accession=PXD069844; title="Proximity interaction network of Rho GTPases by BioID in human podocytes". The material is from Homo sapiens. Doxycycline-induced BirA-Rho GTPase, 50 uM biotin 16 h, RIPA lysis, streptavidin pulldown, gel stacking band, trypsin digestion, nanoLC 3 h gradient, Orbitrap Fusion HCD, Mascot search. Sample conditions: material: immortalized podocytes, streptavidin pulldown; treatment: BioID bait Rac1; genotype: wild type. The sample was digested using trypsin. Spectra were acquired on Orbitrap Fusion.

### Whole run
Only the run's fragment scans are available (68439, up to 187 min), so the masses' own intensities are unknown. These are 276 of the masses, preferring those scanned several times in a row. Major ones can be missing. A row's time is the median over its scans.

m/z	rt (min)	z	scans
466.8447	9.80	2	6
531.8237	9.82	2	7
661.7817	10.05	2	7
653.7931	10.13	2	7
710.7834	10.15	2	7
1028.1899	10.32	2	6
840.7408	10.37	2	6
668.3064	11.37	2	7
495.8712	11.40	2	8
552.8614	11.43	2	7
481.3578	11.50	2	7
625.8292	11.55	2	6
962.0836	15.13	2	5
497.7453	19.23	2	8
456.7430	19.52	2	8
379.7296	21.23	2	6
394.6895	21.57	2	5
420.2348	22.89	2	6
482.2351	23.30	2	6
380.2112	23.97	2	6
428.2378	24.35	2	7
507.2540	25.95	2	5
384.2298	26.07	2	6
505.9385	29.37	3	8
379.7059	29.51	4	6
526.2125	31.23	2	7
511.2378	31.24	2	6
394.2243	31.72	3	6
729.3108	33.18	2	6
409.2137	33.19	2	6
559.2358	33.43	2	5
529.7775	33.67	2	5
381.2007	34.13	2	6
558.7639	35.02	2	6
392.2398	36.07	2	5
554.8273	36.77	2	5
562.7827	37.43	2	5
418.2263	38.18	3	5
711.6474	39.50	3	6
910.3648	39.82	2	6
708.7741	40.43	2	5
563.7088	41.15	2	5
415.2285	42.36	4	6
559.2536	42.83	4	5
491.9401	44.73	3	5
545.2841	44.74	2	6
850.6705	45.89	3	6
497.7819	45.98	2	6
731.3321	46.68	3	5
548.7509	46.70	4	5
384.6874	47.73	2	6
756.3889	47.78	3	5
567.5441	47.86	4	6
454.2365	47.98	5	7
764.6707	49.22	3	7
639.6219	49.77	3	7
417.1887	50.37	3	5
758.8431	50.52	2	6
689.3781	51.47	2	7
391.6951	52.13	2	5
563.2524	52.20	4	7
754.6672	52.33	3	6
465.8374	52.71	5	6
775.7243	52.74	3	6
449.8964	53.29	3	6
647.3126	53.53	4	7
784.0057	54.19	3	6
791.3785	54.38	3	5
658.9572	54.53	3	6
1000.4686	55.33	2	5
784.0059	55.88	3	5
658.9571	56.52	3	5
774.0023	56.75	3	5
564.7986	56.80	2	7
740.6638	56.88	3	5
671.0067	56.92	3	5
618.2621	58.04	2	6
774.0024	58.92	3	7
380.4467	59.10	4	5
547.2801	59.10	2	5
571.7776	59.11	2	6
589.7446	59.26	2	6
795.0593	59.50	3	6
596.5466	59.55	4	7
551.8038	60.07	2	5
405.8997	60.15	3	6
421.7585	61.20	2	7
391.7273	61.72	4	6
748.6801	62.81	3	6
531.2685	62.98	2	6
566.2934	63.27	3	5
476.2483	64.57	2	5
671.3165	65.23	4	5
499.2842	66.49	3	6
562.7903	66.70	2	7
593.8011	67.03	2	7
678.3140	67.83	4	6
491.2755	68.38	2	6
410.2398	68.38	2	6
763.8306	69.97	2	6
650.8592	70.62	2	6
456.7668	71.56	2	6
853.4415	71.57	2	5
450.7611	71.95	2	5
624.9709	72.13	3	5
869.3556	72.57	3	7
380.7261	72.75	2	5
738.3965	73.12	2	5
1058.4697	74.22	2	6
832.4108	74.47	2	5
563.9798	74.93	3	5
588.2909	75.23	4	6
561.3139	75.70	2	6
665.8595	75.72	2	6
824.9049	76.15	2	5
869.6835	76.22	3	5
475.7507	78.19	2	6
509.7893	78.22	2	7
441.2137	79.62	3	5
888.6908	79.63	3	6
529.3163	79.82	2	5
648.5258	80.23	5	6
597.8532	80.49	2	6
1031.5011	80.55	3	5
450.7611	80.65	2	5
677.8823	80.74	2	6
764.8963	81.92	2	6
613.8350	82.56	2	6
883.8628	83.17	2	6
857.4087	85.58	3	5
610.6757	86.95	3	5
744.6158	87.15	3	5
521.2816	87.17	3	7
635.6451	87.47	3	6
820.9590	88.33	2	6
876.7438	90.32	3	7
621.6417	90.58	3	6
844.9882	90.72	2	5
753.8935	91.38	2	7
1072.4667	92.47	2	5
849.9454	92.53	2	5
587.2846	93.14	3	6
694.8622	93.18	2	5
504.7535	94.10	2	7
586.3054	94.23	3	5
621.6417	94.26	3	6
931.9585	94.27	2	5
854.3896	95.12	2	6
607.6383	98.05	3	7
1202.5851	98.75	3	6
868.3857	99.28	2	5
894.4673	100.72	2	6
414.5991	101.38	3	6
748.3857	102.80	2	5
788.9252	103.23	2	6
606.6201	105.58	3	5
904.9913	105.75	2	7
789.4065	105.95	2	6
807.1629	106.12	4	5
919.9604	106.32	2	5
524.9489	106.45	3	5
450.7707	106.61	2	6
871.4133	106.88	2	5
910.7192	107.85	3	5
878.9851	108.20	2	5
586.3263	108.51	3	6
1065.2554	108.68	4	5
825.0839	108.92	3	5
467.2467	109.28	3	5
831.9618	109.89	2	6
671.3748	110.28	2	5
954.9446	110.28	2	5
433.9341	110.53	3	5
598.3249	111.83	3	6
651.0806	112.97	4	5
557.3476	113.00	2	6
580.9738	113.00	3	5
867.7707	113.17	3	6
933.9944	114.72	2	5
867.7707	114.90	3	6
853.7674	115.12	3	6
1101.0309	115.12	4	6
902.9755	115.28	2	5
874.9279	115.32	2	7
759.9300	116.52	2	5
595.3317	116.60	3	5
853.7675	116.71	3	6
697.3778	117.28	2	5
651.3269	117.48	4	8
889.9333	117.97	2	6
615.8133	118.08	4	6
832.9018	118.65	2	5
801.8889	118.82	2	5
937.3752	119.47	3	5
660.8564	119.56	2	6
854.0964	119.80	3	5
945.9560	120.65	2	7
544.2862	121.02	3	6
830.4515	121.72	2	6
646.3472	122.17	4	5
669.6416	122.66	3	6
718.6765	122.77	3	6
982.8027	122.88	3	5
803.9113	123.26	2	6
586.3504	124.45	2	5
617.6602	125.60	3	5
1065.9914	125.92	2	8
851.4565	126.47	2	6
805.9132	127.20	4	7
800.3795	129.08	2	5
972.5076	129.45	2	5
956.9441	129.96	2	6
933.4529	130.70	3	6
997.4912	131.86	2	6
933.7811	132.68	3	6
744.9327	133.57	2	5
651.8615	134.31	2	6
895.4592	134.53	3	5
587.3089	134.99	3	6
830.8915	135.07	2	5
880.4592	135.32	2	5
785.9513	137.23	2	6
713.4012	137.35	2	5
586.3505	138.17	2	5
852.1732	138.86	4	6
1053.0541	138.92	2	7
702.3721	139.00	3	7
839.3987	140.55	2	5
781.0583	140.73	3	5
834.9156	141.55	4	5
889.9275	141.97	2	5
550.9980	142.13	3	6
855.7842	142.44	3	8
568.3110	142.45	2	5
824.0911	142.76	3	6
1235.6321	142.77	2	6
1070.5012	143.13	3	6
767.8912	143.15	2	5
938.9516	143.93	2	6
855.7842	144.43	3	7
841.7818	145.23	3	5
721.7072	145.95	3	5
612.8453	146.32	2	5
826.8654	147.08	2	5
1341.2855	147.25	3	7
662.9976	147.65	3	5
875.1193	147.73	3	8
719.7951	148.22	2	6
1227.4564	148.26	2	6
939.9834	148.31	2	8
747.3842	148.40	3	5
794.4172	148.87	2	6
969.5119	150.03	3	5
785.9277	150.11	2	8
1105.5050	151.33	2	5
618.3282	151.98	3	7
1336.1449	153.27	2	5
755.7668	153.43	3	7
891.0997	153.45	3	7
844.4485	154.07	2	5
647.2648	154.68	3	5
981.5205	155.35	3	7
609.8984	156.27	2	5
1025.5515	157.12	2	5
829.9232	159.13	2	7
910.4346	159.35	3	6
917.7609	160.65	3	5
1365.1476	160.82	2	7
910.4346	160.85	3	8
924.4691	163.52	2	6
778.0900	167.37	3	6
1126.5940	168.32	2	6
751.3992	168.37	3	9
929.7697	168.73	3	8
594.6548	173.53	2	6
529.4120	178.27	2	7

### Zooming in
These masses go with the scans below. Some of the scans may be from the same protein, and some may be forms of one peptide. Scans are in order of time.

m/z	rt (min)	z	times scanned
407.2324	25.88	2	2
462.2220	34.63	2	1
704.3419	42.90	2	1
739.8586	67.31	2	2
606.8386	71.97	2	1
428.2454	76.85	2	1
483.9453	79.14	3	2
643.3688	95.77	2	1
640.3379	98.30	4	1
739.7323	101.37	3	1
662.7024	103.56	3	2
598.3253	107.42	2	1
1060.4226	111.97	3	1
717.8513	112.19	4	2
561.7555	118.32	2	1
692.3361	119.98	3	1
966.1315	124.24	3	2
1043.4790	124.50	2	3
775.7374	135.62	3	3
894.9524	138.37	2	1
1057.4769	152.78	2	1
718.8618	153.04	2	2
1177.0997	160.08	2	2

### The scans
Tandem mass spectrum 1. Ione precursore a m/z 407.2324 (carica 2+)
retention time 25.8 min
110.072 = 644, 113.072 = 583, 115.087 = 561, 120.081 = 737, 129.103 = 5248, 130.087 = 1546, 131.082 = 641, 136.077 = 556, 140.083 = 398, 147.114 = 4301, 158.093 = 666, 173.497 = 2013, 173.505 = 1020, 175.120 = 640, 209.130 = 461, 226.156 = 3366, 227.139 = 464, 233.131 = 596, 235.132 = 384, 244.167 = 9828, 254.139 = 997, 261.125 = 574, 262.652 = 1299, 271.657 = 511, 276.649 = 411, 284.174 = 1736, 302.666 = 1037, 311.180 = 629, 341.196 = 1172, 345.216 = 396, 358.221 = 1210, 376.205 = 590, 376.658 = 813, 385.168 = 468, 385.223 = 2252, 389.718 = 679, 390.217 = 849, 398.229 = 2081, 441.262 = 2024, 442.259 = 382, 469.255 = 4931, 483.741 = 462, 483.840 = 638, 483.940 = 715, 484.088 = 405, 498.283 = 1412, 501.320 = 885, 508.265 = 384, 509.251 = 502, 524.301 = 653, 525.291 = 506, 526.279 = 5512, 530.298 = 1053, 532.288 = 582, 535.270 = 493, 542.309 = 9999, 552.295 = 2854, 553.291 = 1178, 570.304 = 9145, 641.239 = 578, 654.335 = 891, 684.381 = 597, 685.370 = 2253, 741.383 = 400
Peak annotations:
ion	m/z
a5	542.309
y2	244.167
b5	570.304
y1-H2O	129.103
b4	469.255
y1	147.114
y2-H2O	226.156
b5-H2O	552.295
precursor-H2O++	398.229
a4	441.262
b2	284.174
y1-NH3	130.087
b3	341.196
y5	530.298
y2-NH3	227.139
b5-H2O++	276.649
y3	345.216
b4++	235.132
Putative IDs:
#1 (fo)-VRGQTPK - 85%
#2 something unlisted - 15%

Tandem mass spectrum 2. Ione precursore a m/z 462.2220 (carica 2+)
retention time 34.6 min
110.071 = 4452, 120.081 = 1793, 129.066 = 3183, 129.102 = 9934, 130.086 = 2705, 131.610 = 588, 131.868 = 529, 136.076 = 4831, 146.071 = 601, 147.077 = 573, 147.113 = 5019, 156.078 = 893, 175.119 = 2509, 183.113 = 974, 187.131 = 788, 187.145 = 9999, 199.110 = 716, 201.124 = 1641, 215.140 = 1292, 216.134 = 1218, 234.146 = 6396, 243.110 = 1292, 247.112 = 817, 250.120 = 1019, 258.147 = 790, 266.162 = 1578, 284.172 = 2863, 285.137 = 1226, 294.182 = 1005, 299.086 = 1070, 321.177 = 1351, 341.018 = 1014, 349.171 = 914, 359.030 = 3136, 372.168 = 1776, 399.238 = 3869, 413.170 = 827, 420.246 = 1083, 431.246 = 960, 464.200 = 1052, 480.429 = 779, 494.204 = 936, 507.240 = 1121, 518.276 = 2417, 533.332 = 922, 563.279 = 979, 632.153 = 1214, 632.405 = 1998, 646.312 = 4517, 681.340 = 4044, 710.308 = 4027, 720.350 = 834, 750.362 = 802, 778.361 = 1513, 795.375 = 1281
Peak annotations:
ion	m/z
y1-H2O	129.102
y1	147.113
imm. Y	136.076
imm. H	110.071
y5	681.340
b2	129.066
y2	284.172
y1-NH3	130.086
y4	518.276
imm. F	120.081
int. SFH	372.168
y2-H2O	266.162
y6-NH3	778.361
b3	243.110
y6	795.375
y3	431.246
Putative IDs:
#1 GANYSFHK - 99%

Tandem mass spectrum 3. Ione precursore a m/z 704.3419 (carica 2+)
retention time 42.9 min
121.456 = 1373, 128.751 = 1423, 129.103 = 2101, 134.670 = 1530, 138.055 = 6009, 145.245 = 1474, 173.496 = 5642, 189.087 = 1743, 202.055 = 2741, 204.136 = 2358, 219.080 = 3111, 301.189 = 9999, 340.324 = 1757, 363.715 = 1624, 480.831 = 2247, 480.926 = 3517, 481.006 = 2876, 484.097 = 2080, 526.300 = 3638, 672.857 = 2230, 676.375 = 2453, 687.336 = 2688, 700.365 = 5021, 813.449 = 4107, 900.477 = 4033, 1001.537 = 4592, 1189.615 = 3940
Peak annotations:
ion	m/z
y3	301.189
y7	700.365
y10	1001.537
y8	813.449
y9	900.477
y12	1189.615
y5	526.300
b2	219.080
y2	204.136
y1-H2O	129.103
int. ST	189.087
Putative IDs:
#1 AM(ox)STTSISSPQPGK - 99%

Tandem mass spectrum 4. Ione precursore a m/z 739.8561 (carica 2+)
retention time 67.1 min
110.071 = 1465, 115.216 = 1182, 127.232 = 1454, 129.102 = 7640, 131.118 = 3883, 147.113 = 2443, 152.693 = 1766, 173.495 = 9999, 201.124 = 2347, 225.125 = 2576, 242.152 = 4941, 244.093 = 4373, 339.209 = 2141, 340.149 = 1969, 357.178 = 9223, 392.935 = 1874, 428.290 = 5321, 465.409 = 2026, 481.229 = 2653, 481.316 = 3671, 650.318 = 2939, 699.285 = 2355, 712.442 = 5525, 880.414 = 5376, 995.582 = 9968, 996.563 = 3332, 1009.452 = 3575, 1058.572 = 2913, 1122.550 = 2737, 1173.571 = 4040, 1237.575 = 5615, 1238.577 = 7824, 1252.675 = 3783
Peak annotations:
ion	m/z
b3	357.178
y10 M+1	1238.577
y1-H2O	129.102
y10	1237.575
y7	880.414
b2	242.152
y10-CH4SO	1173.571
y8	1009.452
y5	650.318
y9	1122.550
b2-NH3	225.125
y1	147.113
b3-NH3	340.149
Putative IDs:
#1 IQDLETENM(ox)ELK - 99%

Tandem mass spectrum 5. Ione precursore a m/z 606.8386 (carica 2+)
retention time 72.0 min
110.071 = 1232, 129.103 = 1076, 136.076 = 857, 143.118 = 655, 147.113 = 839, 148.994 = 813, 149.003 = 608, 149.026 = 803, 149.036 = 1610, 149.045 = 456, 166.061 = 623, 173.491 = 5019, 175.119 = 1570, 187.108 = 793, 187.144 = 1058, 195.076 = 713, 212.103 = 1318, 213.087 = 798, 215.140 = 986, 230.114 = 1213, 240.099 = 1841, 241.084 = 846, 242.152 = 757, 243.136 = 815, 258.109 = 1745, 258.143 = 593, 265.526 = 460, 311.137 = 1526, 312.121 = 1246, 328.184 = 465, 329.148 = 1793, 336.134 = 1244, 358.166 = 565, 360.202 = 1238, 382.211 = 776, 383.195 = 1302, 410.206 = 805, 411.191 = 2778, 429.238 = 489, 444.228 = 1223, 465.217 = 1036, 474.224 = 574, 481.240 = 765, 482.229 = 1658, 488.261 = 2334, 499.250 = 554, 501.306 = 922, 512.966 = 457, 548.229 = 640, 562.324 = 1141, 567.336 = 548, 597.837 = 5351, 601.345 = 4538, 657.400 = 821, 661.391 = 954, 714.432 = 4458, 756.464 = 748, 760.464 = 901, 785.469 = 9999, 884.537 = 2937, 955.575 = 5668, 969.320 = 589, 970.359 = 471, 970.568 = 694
Peak annotations:
ion	m/z
y7	785.469
y9	955.575
precursor-H2O++	597.837
y5	601.345
y6	714.432
y8	884.537
b4-NH3	411.191
y4	488.261
b2-H2O	240.099
b3	329.148
b2	258.109
b5-NH3	482.229
y1	175.119
b3-H2O	311.137
b3-NH3	312.121
y3	360.202
a2	230.114
b2-NH3	241.084
b4-H2O	410.206
b5-H2O	481.240
int. LQ	242.152
b5	499.250
Putative IDs:
#1 QEAVALLQGQR - 99%

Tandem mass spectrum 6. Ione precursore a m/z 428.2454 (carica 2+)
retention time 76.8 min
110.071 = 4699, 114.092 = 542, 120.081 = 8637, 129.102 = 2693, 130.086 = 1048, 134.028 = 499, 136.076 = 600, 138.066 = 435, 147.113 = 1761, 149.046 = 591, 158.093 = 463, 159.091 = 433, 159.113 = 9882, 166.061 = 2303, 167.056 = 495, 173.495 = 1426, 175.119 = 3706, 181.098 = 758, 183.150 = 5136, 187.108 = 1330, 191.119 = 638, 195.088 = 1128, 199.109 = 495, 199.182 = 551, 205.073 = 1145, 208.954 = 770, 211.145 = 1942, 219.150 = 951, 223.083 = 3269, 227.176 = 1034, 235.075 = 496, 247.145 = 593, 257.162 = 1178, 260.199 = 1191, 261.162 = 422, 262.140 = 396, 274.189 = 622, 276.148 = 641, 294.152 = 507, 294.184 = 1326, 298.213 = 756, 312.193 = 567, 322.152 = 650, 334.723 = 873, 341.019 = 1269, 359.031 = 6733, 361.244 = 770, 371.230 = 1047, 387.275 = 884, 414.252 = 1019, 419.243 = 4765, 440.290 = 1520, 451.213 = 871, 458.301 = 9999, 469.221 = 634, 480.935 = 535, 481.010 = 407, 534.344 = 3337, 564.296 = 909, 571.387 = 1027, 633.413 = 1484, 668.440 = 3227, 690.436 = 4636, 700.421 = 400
Peak annotations:
ion	m/z
imm. F	120.081
precursor-H2O++	419.243
imm. H	110.071
y6	690.436
y1	175.119
y4	534.344
b2	223.083
b1	166.061
y5	633.413
y2-NH3	257.162
b2-H2O	205.073
a2	195.088
int. VF-CO	219.150
b5-H2O	564.296
y3	387.275
b4-H2O	451.213
b3	322.152
b4	469.221
y2	274.189
int. VF	247.145
a3	294.152
y1-NH3	158.093
a1	138.066
int. FL	261.162
Putative IDs:
#1 (fo)-HGVFLVR - 90%

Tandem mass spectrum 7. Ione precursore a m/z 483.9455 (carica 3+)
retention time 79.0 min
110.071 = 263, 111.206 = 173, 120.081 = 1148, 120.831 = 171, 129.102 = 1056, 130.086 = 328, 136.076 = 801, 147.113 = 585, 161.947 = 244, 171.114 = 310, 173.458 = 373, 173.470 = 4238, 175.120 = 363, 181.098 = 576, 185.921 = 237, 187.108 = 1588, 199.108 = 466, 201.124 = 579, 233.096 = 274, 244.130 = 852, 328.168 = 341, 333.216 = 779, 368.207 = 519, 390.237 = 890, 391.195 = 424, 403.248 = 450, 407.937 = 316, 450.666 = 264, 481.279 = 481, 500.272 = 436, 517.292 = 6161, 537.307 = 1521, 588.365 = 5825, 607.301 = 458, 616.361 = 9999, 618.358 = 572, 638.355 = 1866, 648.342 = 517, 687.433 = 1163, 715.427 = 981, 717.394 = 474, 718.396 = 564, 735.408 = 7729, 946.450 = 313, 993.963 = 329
Peak annotations:
ion	m/z
b5	616.361
y6	735.408
b4	517.292
a5	588.365
y5	638.355
y3-NH3++	187.108
y4	537.307
a6	687.433
imm. F	120.081
y1-H2O	129.102
b6	715.427
y3	390.237
int. GK(cm)	244.130
y2	333.216
y1	147.113
int. PT-H2O	181.098
y6++	368.207
y6-H2O	717.394
int. PT	199.108
b3	403.248
y1-NH3	130.086
int. PT-CO	171.114
Putative IDs:
#1 RFVNVVPTFGK(cm)K - 75%
#2 something unlisted - 25%

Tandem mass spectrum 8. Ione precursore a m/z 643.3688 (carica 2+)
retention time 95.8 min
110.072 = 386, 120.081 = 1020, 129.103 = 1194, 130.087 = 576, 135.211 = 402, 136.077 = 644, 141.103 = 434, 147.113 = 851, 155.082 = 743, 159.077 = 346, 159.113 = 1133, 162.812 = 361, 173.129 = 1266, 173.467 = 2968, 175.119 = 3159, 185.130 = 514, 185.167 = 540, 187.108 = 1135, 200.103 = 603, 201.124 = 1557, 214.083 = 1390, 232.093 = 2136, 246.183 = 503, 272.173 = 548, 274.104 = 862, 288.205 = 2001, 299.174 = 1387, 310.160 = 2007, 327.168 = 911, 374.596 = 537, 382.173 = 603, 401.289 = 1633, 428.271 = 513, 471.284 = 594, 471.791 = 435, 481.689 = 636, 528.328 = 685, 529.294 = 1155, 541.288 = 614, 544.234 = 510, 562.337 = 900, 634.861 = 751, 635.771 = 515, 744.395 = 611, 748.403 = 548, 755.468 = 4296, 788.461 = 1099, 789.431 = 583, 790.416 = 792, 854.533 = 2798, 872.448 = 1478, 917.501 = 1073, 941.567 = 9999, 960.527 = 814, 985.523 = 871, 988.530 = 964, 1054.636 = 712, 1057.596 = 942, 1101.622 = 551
Peak annotations:
ion	m/z
y6	941.567
y4	755.468
y1	175.119
y5	854.533
b3	232.093
y2	288.205
y3	401.289
int. SI	201.124
b3-H2O	214.083
int. SI-CO	173.129
int. SV	187.108
int. SV-CO	159.113
b4-H2O	327.168
y8-H2O++	562.337
precursor-NH3++	634.861
y7	1054.636
y6++	471.284
Putative IDs:
#1 SGSISVK(bio)IIR - 90%

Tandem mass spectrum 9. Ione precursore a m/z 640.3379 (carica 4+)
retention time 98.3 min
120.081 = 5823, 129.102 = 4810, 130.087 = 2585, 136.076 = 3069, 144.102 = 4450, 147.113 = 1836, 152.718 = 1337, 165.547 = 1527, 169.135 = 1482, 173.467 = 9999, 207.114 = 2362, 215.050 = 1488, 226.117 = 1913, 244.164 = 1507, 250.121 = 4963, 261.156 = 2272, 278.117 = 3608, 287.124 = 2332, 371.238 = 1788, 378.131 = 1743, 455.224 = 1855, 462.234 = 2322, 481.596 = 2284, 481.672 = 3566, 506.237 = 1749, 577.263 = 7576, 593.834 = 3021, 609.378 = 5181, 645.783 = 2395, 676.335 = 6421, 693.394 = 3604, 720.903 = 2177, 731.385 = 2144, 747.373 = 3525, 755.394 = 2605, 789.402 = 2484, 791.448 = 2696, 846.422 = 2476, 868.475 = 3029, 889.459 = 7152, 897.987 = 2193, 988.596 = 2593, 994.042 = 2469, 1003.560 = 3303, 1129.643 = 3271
Peak annotations:
ion	m/z
y5	577.263
y6	676.335
imm. F	120.081
y1-H2O	129.102
b12++	693.394
y7	747.373
b8	868.475
b14++	791.448
b7	755.394
y1-NH3	130.087
y4	462.234
b16-NH3++	897.987
y1	147.113
Putative IDs:
#1 ILRPGGC(cm)LFLKEPVETAVDNNSK - 90%

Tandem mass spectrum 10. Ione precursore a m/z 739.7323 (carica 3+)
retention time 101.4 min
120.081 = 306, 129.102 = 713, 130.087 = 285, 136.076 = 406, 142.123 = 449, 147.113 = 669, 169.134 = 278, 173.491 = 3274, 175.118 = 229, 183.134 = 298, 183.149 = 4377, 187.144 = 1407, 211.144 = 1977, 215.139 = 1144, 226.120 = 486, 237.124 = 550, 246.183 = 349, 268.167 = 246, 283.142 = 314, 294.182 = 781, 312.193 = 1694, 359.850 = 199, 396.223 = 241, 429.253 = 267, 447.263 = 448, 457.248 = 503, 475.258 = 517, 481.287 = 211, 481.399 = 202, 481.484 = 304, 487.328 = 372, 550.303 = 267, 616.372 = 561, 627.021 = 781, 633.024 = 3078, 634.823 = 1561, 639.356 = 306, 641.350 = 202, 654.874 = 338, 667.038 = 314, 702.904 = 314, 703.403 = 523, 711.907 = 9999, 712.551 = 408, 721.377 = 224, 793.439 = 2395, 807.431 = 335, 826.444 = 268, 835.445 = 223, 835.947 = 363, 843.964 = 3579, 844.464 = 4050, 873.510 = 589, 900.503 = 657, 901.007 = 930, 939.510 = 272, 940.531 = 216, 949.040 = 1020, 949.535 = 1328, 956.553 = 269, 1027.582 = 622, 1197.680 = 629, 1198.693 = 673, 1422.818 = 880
Peak annotations: none
Putative IDs: unidentified

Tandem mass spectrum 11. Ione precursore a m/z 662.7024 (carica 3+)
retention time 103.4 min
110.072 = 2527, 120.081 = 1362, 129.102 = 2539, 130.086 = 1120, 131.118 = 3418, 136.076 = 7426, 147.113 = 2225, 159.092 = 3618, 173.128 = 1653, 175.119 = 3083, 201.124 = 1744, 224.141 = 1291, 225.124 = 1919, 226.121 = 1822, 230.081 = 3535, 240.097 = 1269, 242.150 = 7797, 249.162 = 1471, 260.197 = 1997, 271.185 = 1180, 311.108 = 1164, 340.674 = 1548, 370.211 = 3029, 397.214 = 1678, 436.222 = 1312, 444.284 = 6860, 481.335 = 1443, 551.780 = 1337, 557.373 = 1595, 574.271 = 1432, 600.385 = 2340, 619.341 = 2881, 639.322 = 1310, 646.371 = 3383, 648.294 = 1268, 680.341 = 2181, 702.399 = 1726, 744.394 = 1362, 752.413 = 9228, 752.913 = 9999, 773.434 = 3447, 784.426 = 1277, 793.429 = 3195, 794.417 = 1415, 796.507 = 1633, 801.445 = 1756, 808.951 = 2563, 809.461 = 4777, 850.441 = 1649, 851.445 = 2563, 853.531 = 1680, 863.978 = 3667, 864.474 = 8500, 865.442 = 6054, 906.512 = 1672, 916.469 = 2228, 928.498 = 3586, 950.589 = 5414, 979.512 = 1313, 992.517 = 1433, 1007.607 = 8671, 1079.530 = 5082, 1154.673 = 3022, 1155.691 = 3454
Peak annotations:
ion	m/z
y14++ M+1	752.913
y14++	752.413
y10	1007.607
y16-NH3++	864.474
b2	242.150
y9	950.589
y16-H2O++	863.978
y17-NH3++	928.498
y12++	646.371
y1	175.119
b3	370.211
y11	1154.673
y15++	808.951
imm. H	110.072
y5	600.385
b2-NH3	225.124
y8	853.531
b17++	906.512
y7	796.507
imm. F	120.081
b8	979.512
b2-H2O	224.141
Putative IDs:
#1 IQQLPDHFGPGPVNVVLR - 99%

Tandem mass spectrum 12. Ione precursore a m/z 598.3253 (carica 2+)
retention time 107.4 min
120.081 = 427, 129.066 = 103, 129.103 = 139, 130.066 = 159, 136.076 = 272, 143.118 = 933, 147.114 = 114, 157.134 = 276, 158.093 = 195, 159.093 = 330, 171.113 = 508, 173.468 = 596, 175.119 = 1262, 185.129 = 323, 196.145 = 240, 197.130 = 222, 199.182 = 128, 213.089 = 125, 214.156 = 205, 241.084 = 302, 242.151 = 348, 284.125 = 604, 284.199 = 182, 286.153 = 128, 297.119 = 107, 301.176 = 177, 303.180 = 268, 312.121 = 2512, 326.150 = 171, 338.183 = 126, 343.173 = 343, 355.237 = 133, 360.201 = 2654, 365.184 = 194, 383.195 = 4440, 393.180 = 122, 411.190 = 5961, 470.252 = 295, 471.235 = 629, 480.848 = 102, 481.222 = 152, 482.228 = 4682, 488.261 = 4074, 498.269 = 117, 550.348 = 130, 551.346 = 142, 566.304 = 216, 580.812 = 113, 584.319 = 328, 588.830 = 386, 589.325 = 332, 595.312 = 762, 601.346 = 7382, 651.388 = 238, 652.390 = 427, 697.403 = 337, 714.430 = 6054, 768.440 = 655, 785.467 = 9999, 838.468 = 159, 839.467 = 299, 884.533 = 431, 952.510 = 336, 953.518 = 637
Compared with scan 5, this peptide measures about 17.03 Da lighter. Recurring here: that scan's y1, y3, y4, y5, y6, y7 and y8. Moved by the same mass: that scan's b2 to 241.084, b3 to 312.121, b5 to 482.228.
Peak annotations:
ion	m/z
y7	785.467
y5	601.346
y6	714.430
b4	411.190
b5	482.228
a4	383.195
y4	488.261
y3	360.201
b3	312.121
y1	175.119
int. AV-CO	143.118
b6	595.312
y7-NH3	768.440
y4-NH3	471.235
a3	284.125
int. AV	171.113
y8	884.533
int. LQ	242.151
y3-NH3	343.173
y6-NH3	697.403
precursor-H2O++	589.325
y5-NH3	584.319
int. AL	185.129
b2	241.084
y4-H2O	470.252
int. AL-CO	157.134
y2	303.180
int. LQ-CO	214.156
y1-NH3	158.093
int. VAL	284.199
y5++	301.176
int. LLQ	355.237
y2-NH3	286.153
a2	213.089
b4-H2O	393.180
Putative IDs:
#1 (pyro)-QEAVALLQGQR - 99%

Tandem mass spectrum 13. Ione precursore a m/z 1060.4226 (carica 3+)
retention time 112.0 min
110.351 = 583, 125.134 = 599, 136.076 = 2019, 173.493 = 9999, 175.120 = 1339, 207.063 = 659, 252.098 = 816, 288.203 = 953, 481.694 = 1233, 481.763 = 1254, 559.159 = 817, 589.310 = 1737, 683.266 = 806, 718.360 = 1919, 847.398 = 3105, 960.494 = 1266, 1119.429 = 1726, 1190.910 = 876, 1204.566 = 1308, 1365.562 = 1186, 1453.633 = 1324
Peak annotations:
ion	m/z
y6	847.398
imm. Y	136.076
y5	718.360
y4	589.310
b9	1119.429
y1	175.120
y9	1204.566
y7	960.494
y10	1365.562
y2	288.203
b11-H2O++	683.266
Putative IDs:
#1 TEQDHYETDYTTGGESC(cm)DELEEDWIR - 90%

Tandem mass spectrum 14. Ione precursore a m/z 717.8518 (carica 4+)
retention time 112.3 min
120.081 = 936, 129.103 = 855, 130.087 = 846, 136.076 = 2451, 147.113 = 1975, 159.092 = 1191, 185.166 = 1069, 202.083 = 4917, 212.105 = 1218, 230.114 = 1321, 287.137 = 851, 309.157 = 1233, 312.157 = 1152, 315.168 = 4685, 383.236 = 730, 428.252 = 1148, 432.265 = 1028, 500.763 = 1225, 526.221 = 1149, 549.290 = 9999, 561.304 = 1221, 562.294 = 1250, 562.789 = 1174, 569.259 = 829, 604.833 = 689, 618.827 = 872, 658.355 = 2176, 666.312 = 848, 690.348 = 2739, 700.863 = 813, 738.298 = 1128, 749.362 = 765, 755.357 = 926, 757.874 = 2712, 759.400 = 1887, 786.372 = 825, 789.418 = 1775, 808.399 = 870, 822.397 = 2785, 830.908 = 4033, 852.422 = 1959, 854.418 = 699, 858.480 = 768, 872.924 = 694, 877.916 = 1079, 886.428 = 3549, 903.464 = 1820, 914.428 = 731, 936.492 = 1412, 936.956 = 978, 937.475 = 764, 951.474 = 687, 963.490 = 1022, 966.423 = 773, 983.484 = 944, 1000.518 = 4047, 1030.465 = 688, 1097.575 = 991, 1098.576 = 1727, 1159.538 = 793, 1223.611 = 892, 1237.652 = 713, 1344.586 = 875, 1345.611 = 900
Peak annotations:
ion	m/z
y9++	549.290
b2	202.083
b3	315.168
y8	1000.518
b14++	886.428
b13++	822.397
y5	690.348
b12++	757.874
imm. Y	136.076
y1	147.113
y7	903.464
y6	789.418
b9++	562.294
int. PPN	309.157
y8++	500.763
y4	561.304
int. PN	212.105
imm. W	159.092
b4	428.252
b14-NH3++	877.916
y3	432.265
y9	1097.575
b16++	983.484
b10++	618.827
y1-H2O	129.103
int. PPNVEE	666.312
y1-NH3	130.087
int. PNVEE	569.259
b12-NH3++	749.362
Putative IDs:
#1 SNILWDKEHIYDEQPPNVEEWVK - 99%

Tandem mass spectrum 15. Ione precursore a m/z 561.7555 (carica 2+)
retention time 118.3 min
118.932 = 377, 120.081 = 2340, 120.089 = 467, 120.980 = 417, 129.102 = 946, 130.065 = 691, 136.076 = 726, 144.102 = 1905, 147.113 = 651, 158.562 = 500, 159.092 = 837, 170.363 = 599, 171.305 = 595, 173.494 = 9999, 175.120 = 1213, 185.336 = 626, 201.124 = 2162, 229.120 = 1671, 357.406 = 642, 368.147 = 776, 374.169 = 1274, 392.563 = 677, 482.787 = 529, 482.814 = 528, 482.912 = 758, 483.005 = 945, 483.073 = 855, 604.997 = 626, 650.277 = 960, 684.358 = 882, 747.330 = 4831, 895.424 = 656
Peak annotations:
ion	m/z
y6	747.330
imm. F	120.081
a2	201.124
b2	229.120
y6++	374.169
y1	175.120
y5	650.277
imm. W	159.092
Putative IDs:
#1 DIFPAGWC(cm)R - 98%

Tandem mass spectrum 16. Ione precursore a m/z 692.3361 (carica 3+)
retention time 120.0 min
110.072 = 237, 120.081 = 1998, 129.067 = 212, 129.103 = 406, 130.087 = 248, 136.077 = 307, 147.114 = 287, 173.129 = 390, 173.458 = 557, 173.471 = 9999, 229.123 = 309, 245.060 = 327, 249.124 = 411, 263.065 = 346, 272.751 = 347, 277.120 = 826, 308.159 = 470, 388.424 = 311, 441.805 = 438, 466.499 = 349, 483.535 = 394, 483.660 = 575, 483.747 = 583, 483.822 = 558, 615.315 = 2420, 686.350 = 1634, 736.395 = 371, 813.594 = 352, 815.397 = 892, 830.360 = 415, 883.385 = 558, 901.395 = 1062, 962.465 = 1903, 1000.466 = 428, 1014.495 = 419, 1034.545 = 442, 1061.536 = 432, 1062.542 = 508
Peak annotations:
ion	m/z
y5	615.315
imm. F	120.081
y8	962.465
y6	686.350
b9	901.395
y7	815.397
b9-H2O	883.385
y9 M+1	1062.542
y5++	308.159
y9	1061.536
b8	830.360
y1-H2O	129.103
y1	147.114
y1-NH3	130.087
Putative IDs:
#1 AEDNADTLALVFEAPNQEK - 90%

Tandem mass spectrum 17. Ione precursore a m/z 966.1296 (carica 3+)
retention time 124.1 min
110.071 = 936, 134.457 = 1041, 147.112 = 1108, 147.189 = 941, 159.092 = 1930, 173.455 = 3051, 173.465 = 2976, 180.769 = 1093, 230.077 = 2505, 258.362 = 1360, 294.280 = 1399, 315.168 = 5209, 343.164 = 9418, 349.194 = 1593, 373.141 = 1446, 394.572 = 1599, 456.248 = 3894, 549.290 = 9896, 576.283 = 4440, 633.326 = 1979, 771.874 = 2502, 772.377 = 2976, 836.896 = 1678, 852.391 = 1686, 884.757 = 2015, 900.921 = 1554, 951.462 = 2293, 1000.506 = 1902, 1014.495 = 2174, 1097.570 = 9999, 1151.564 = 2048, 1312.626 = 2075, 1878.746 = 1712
Peak annotations:
ion	m/z
y9	1097.570
y9++	549.290
b3	343.164
a3	315.168
b9++	576.283
b4	456.248
b12++ M+1	772.377
b2	230.077
b12++	771.874
b8	1014.495
b9	1151.564
imm. W	159.092
y8	1000.506
y1	147.112
imm. H	110.071
Putative IDs:
#1 (fo)-SNILWDKEHIYDEQPPNVEEWVK - 35%
#2 something unlisted - 65%

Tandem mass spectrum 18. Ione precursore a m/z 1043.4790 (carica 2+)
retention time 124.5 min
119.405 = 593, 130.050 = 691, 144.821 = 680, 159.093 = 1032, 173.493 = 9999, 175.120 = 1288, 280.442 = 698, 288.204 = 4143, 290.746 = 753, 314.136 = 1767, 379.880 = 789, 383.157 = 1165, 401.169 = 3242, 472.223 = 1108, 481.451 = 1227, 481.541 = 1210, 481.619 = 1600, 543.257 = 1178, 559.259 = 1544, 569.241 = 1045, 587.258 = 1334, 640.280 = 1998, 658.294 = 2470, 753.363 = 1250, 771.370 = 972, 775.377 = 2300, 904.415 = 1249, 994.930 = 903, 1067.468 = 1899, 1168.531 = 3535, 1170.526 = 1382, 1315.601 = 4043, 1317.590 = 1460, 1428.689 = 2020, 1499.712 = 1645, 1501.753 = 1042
Peak annotations:
ion	m/z
y2	288.204
y11	1315.601
y10	1168.531
b4	401.169
b6	658.294
y7	775.377
y12	1428.689
b6-H2O	640.280
y9	1067.468
int. PTD	314.136
y13	1499.712
y1	175.120
b7-H2O	753.363
y8	904.415
b4-H2O	383.157
b5-H2O	569.241
imm. W	159.093
b7	771.370
Putative IDs:
#1 SPTDWALFTYEGNSNDIR - 99%

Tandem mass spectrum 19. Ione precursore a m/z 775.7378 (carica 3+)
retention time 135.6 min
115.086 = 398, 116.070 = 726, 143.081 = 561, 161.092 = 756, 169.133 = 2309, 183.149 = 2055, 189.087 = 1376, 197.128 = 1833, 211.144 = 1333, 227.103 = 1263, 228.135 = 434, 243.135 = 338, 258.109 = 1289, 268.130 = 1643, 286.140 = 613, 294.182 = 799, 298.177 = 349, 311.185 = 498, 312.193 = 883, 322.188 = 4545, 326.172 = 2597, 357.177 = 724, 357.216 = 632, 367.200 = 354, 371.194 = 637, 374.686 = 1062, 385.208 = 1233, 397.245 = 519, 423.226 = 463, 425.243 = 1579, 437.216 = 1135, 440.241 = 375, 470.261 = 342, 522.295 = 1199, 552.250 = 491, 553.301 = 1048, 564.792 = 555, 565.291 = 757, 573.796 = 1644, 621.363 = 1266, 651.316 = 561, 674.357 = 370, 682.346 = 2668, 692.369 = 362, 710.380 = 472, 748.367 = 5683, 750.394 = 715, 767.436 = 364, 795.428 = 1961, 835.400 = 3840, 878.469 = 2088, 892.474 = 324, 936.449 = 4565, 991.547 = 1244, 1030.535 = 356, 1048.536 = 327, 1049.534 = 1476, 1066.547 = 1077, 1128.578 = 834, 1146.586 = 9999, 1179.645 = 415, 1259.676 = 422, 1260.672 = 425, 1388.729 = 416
Peak annotations:
ion	m/z
y10	1146.586
y6	748.367
y8	936.449
y2	322.188
y7	835.400
int. PEVVQE	682.346
int. VPE	326.172
int. PV-CO	169.133
int. LP-CO	183.149
int. PV	197.128
y10++	573.796
b3-H2O	268.130
int. VPEV	425.243
y9	1049.534
b2	189.087
int. LP	211.144
int. QE	258.109
int. PVPEVV	621.363
int. PE	227.103
b4	385.208
int. PVPEV	522.295
y3	437.216
b10	1066.547
y6++	374.686
int. PEVVQ	553.301
int. PLT	312.193
y10-H2O	1128.578
int. PVP	294.182
y10-NH3++	565.291
a2	161.092
int. VQE	357.177
int. QEL	371.194
a4	357.216
b3	286.140
y5	651.316
y10-H2O++	564.792
y4	552.250
b7	710.380
int. PVPE	423.226
int. VQ	228.135
y11 M+1	1260.672
y11	1259.676
y12	1388.729
b11	1179.645
b7-H2O	692.369
b4-H2O	367.200
int. TPV	298.177
int. VQEL	470.261
int. EL	243.135
b10-H2O	1048.536
Putative IDs:
#1 STPVPEVVQELPLTSPVDDFR - 99%

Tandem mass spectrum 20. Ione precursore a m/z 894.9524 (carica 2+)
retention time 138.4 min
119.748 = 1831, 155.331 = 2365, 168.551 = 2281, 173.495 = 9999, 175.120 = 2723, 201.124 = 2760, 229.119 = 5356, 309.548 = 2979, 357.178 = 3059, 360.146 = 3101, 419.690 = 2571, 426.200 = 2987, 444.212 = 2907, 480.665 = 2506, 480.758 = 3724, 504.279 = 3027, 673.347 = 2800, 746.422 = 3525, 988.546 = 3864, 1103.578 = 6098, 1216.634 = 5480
Peak annotations:
ion	m/z
y9	1103.578
b2	229.119
y8	988.546
y6	746.422
b3	357.178
y4	504.279
b4-H2O	426.200
b4	444.212
y11++	673.347
a2	201.124
y1	175.120
Putative IDs:
#1 (fo)-SLQSELDEINKELSR - 70%
#2 S(fo)LQSELDEINKELSR - 15%
#3 something unlisted - 15%
The peaks do not settle the modification site.

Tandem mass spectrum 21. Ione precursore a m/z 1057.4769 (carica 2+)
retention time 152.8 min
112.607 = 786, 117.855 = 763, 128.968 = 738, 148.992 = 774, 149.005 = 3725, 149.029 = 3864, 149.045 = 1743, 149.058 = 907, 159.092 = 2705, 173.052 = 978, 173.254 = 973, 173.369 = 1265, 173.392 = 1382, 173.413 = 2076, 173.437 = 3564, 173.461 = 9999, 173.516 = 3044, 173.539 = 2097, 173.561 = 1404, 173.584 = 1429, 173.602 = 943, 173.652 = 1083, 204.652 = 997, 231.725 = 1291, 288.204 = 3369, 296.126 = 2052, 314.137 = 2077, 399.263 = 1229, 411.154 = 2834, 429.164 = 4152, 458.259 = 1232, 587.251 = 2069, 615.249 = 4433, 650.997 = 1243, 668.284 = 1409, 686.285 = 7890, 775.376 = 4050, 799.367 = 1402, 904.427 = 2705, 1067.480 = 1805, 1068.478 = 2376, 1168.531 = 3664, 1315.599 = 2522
Against scan 18, this peptide measures about 28.00 Da heavier. The peaks in common include that scan's y2, y7, y8, y9, y10 and y11. Shifted by that mass: scan 18's b4 to 429.164, b6 to 686.285, b7 to 799.367.
Peak annotations:
ion	m/z
b6	686.285
b5	615.249
b4	429.164
y7	775.376
y10	1168.531
y2	288.204
b4-H2O	411.154
imm. W	159.092
y8	904.427
y11	1315.599
y9 M+1	1068.478
b3	314.137
a5	587.251
b3-H2O	296.126
y9	1067.480
b7	799.367
Putative IDs:
#1 (fo)-SPTDWALFTYEGNSNDIR - 90%

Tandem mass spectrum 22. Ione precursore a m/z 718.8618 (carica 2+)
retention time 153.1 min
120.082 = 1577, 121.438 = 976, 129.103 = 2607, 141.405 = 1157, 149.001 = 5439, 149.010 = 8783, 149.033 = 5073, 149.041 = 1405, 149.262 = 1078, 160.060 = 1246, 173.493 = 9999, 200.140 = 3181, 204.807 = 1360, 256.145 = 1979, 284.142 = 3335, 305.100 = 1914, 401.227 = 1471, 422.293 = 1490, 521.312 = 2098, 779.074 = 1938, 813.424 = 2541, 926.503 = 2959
Peak annotations: none
Putative IDs: unassigned

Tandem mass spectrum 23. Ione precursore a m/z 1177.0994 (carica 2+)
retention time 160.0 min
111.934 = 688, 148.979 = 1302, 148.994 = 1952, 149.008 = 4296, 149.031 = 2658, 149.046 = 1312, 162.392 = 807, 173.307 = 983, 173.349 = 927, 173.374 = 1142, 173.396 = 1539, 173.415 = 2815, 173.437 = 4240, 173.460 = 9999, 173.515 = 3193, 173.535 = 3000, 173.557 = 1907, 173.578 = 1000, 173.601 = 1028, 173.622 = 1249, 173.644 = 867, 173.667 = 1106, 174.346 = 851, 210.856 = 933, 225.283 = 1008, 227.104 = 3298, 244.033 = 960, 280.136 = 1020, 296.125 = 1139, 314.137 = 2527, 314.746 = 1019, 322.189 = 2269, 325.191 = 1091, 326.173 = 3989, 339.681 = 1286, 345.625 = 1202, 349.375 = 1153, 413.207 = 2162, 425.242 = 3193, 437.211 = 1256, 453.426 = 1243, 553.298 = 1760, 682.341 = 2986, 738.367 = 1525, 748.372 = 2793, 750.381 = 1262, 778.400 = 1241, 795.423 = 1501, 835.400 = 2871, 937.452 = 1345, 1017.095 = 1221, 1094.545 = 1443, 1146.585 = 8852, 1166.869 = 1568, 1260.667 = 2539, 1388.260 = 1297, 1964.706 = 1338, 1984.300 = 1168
Peak annotations:
ion	m/z
y10	1146.585
int. VPE	326.173
int. VPEV	425.242
int. PEVVQE	682.341
y7	835.400
y6	748.372
b3	314.137
y2	322.189
b4	413.207
int. PEVVQ	553.298
b7	738.367
b10	1094.545
y13-NH3++	750.381
y3	437.211
b3-H2O	296.125
Putative IDs:
#1 (fo)-STPVPEVVQELPLTSPVDDFR - 35%
#2 something unlisted - 65%

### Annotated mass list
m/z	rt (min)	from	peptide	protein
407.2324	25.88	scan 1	(fo)-VRGQTPK	FAU
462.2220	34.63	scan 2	GANYSFHK	DBNL
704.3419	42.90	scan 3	AM(ox)STTSISSPQPGK	DBNL
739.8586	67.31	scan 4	IQDLETENM(ox)ELK	GULP1
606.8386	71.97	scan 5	QEAVALLQGQR	CRK
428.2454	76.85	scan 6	(fo)-HGVFLVR	CRK (or a close relative)
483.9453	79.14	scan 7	RFVNVVPTFGK(cm)K (uncertain)	FAU, if the peptide is right
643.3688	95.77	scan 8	SGSISVK(bio)IIR	PNISR
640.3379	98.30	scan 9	ILRPGGC(cm)LFLKEPVETAVDNNSK	CIAPIN1
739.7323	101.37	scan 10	no label	-
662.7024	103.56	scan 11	IQQLPDHFGPGPVNVVLR	SCML2
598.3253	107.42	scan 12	(pyro)-QEAVALLQGQR	CRK
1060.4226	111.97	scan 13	TEQDHYETDYTTGGESC(cm)DELEEDWIR	OCLN
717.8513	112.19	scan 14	SNILWDKEHIYDEQPPNVEEWVK	OCLN
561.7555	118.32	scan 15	DIFPAGWC(cm)R	SCML2
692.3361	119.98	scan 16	AEDNADTLALVFEAPNQEK	PCNA
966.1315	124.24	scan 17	(fo)-SNILWDKEHIYDEQPPNVEEWVK (only a guess)	OCLN, if the peptide is right
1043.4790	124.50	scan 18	SPTDWALFTYEGNSNDIR	DBNL
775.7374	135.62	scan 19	STPVPEVVQELPLTSPVDDFR	OCLN
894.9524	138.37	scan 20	(fo)-SLQSELDEINKELSR (site uncertain)	OCLN
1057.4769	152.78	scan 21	(fo)-SPTDWALFTYEGNSNDIR	DBNL
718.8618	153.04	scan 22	no label	-
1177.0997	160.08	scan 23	(fo)-STPVPEVVQELPLTSPVDDFR (only a guess)	OCLN, if the peptide is right

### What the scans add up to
- Scans 2, 3, 18 and 21: 3 peptides of Drebrin-like protein (DBNL, Q9UJU6). These scans cover residues 24-41, 137-144 and 267-280 of its 430 residues.
- Scans 5, 6 and 12: 2 peptides of Adapter molecule crk (CRK, P46108). These scans cover residues 21-38 of its 304 residues. 1 of the peptides could also come from a close relative.
- Scans 11 and 15: 2 peptides of Sex comb on midleg-like protein 2 (SCML2, Q9UQR0). These scans cover residues 223-231 and 376-393 of its 700 residues.
- Scans 13, 14, 19 and 20: 4 peptides of Occludin (OCLN, Q16625). These scans cover residues 277-299, 344-364, 393-418 and 445-459 of its 522 residues. Scans 17 and 23 may belong here too.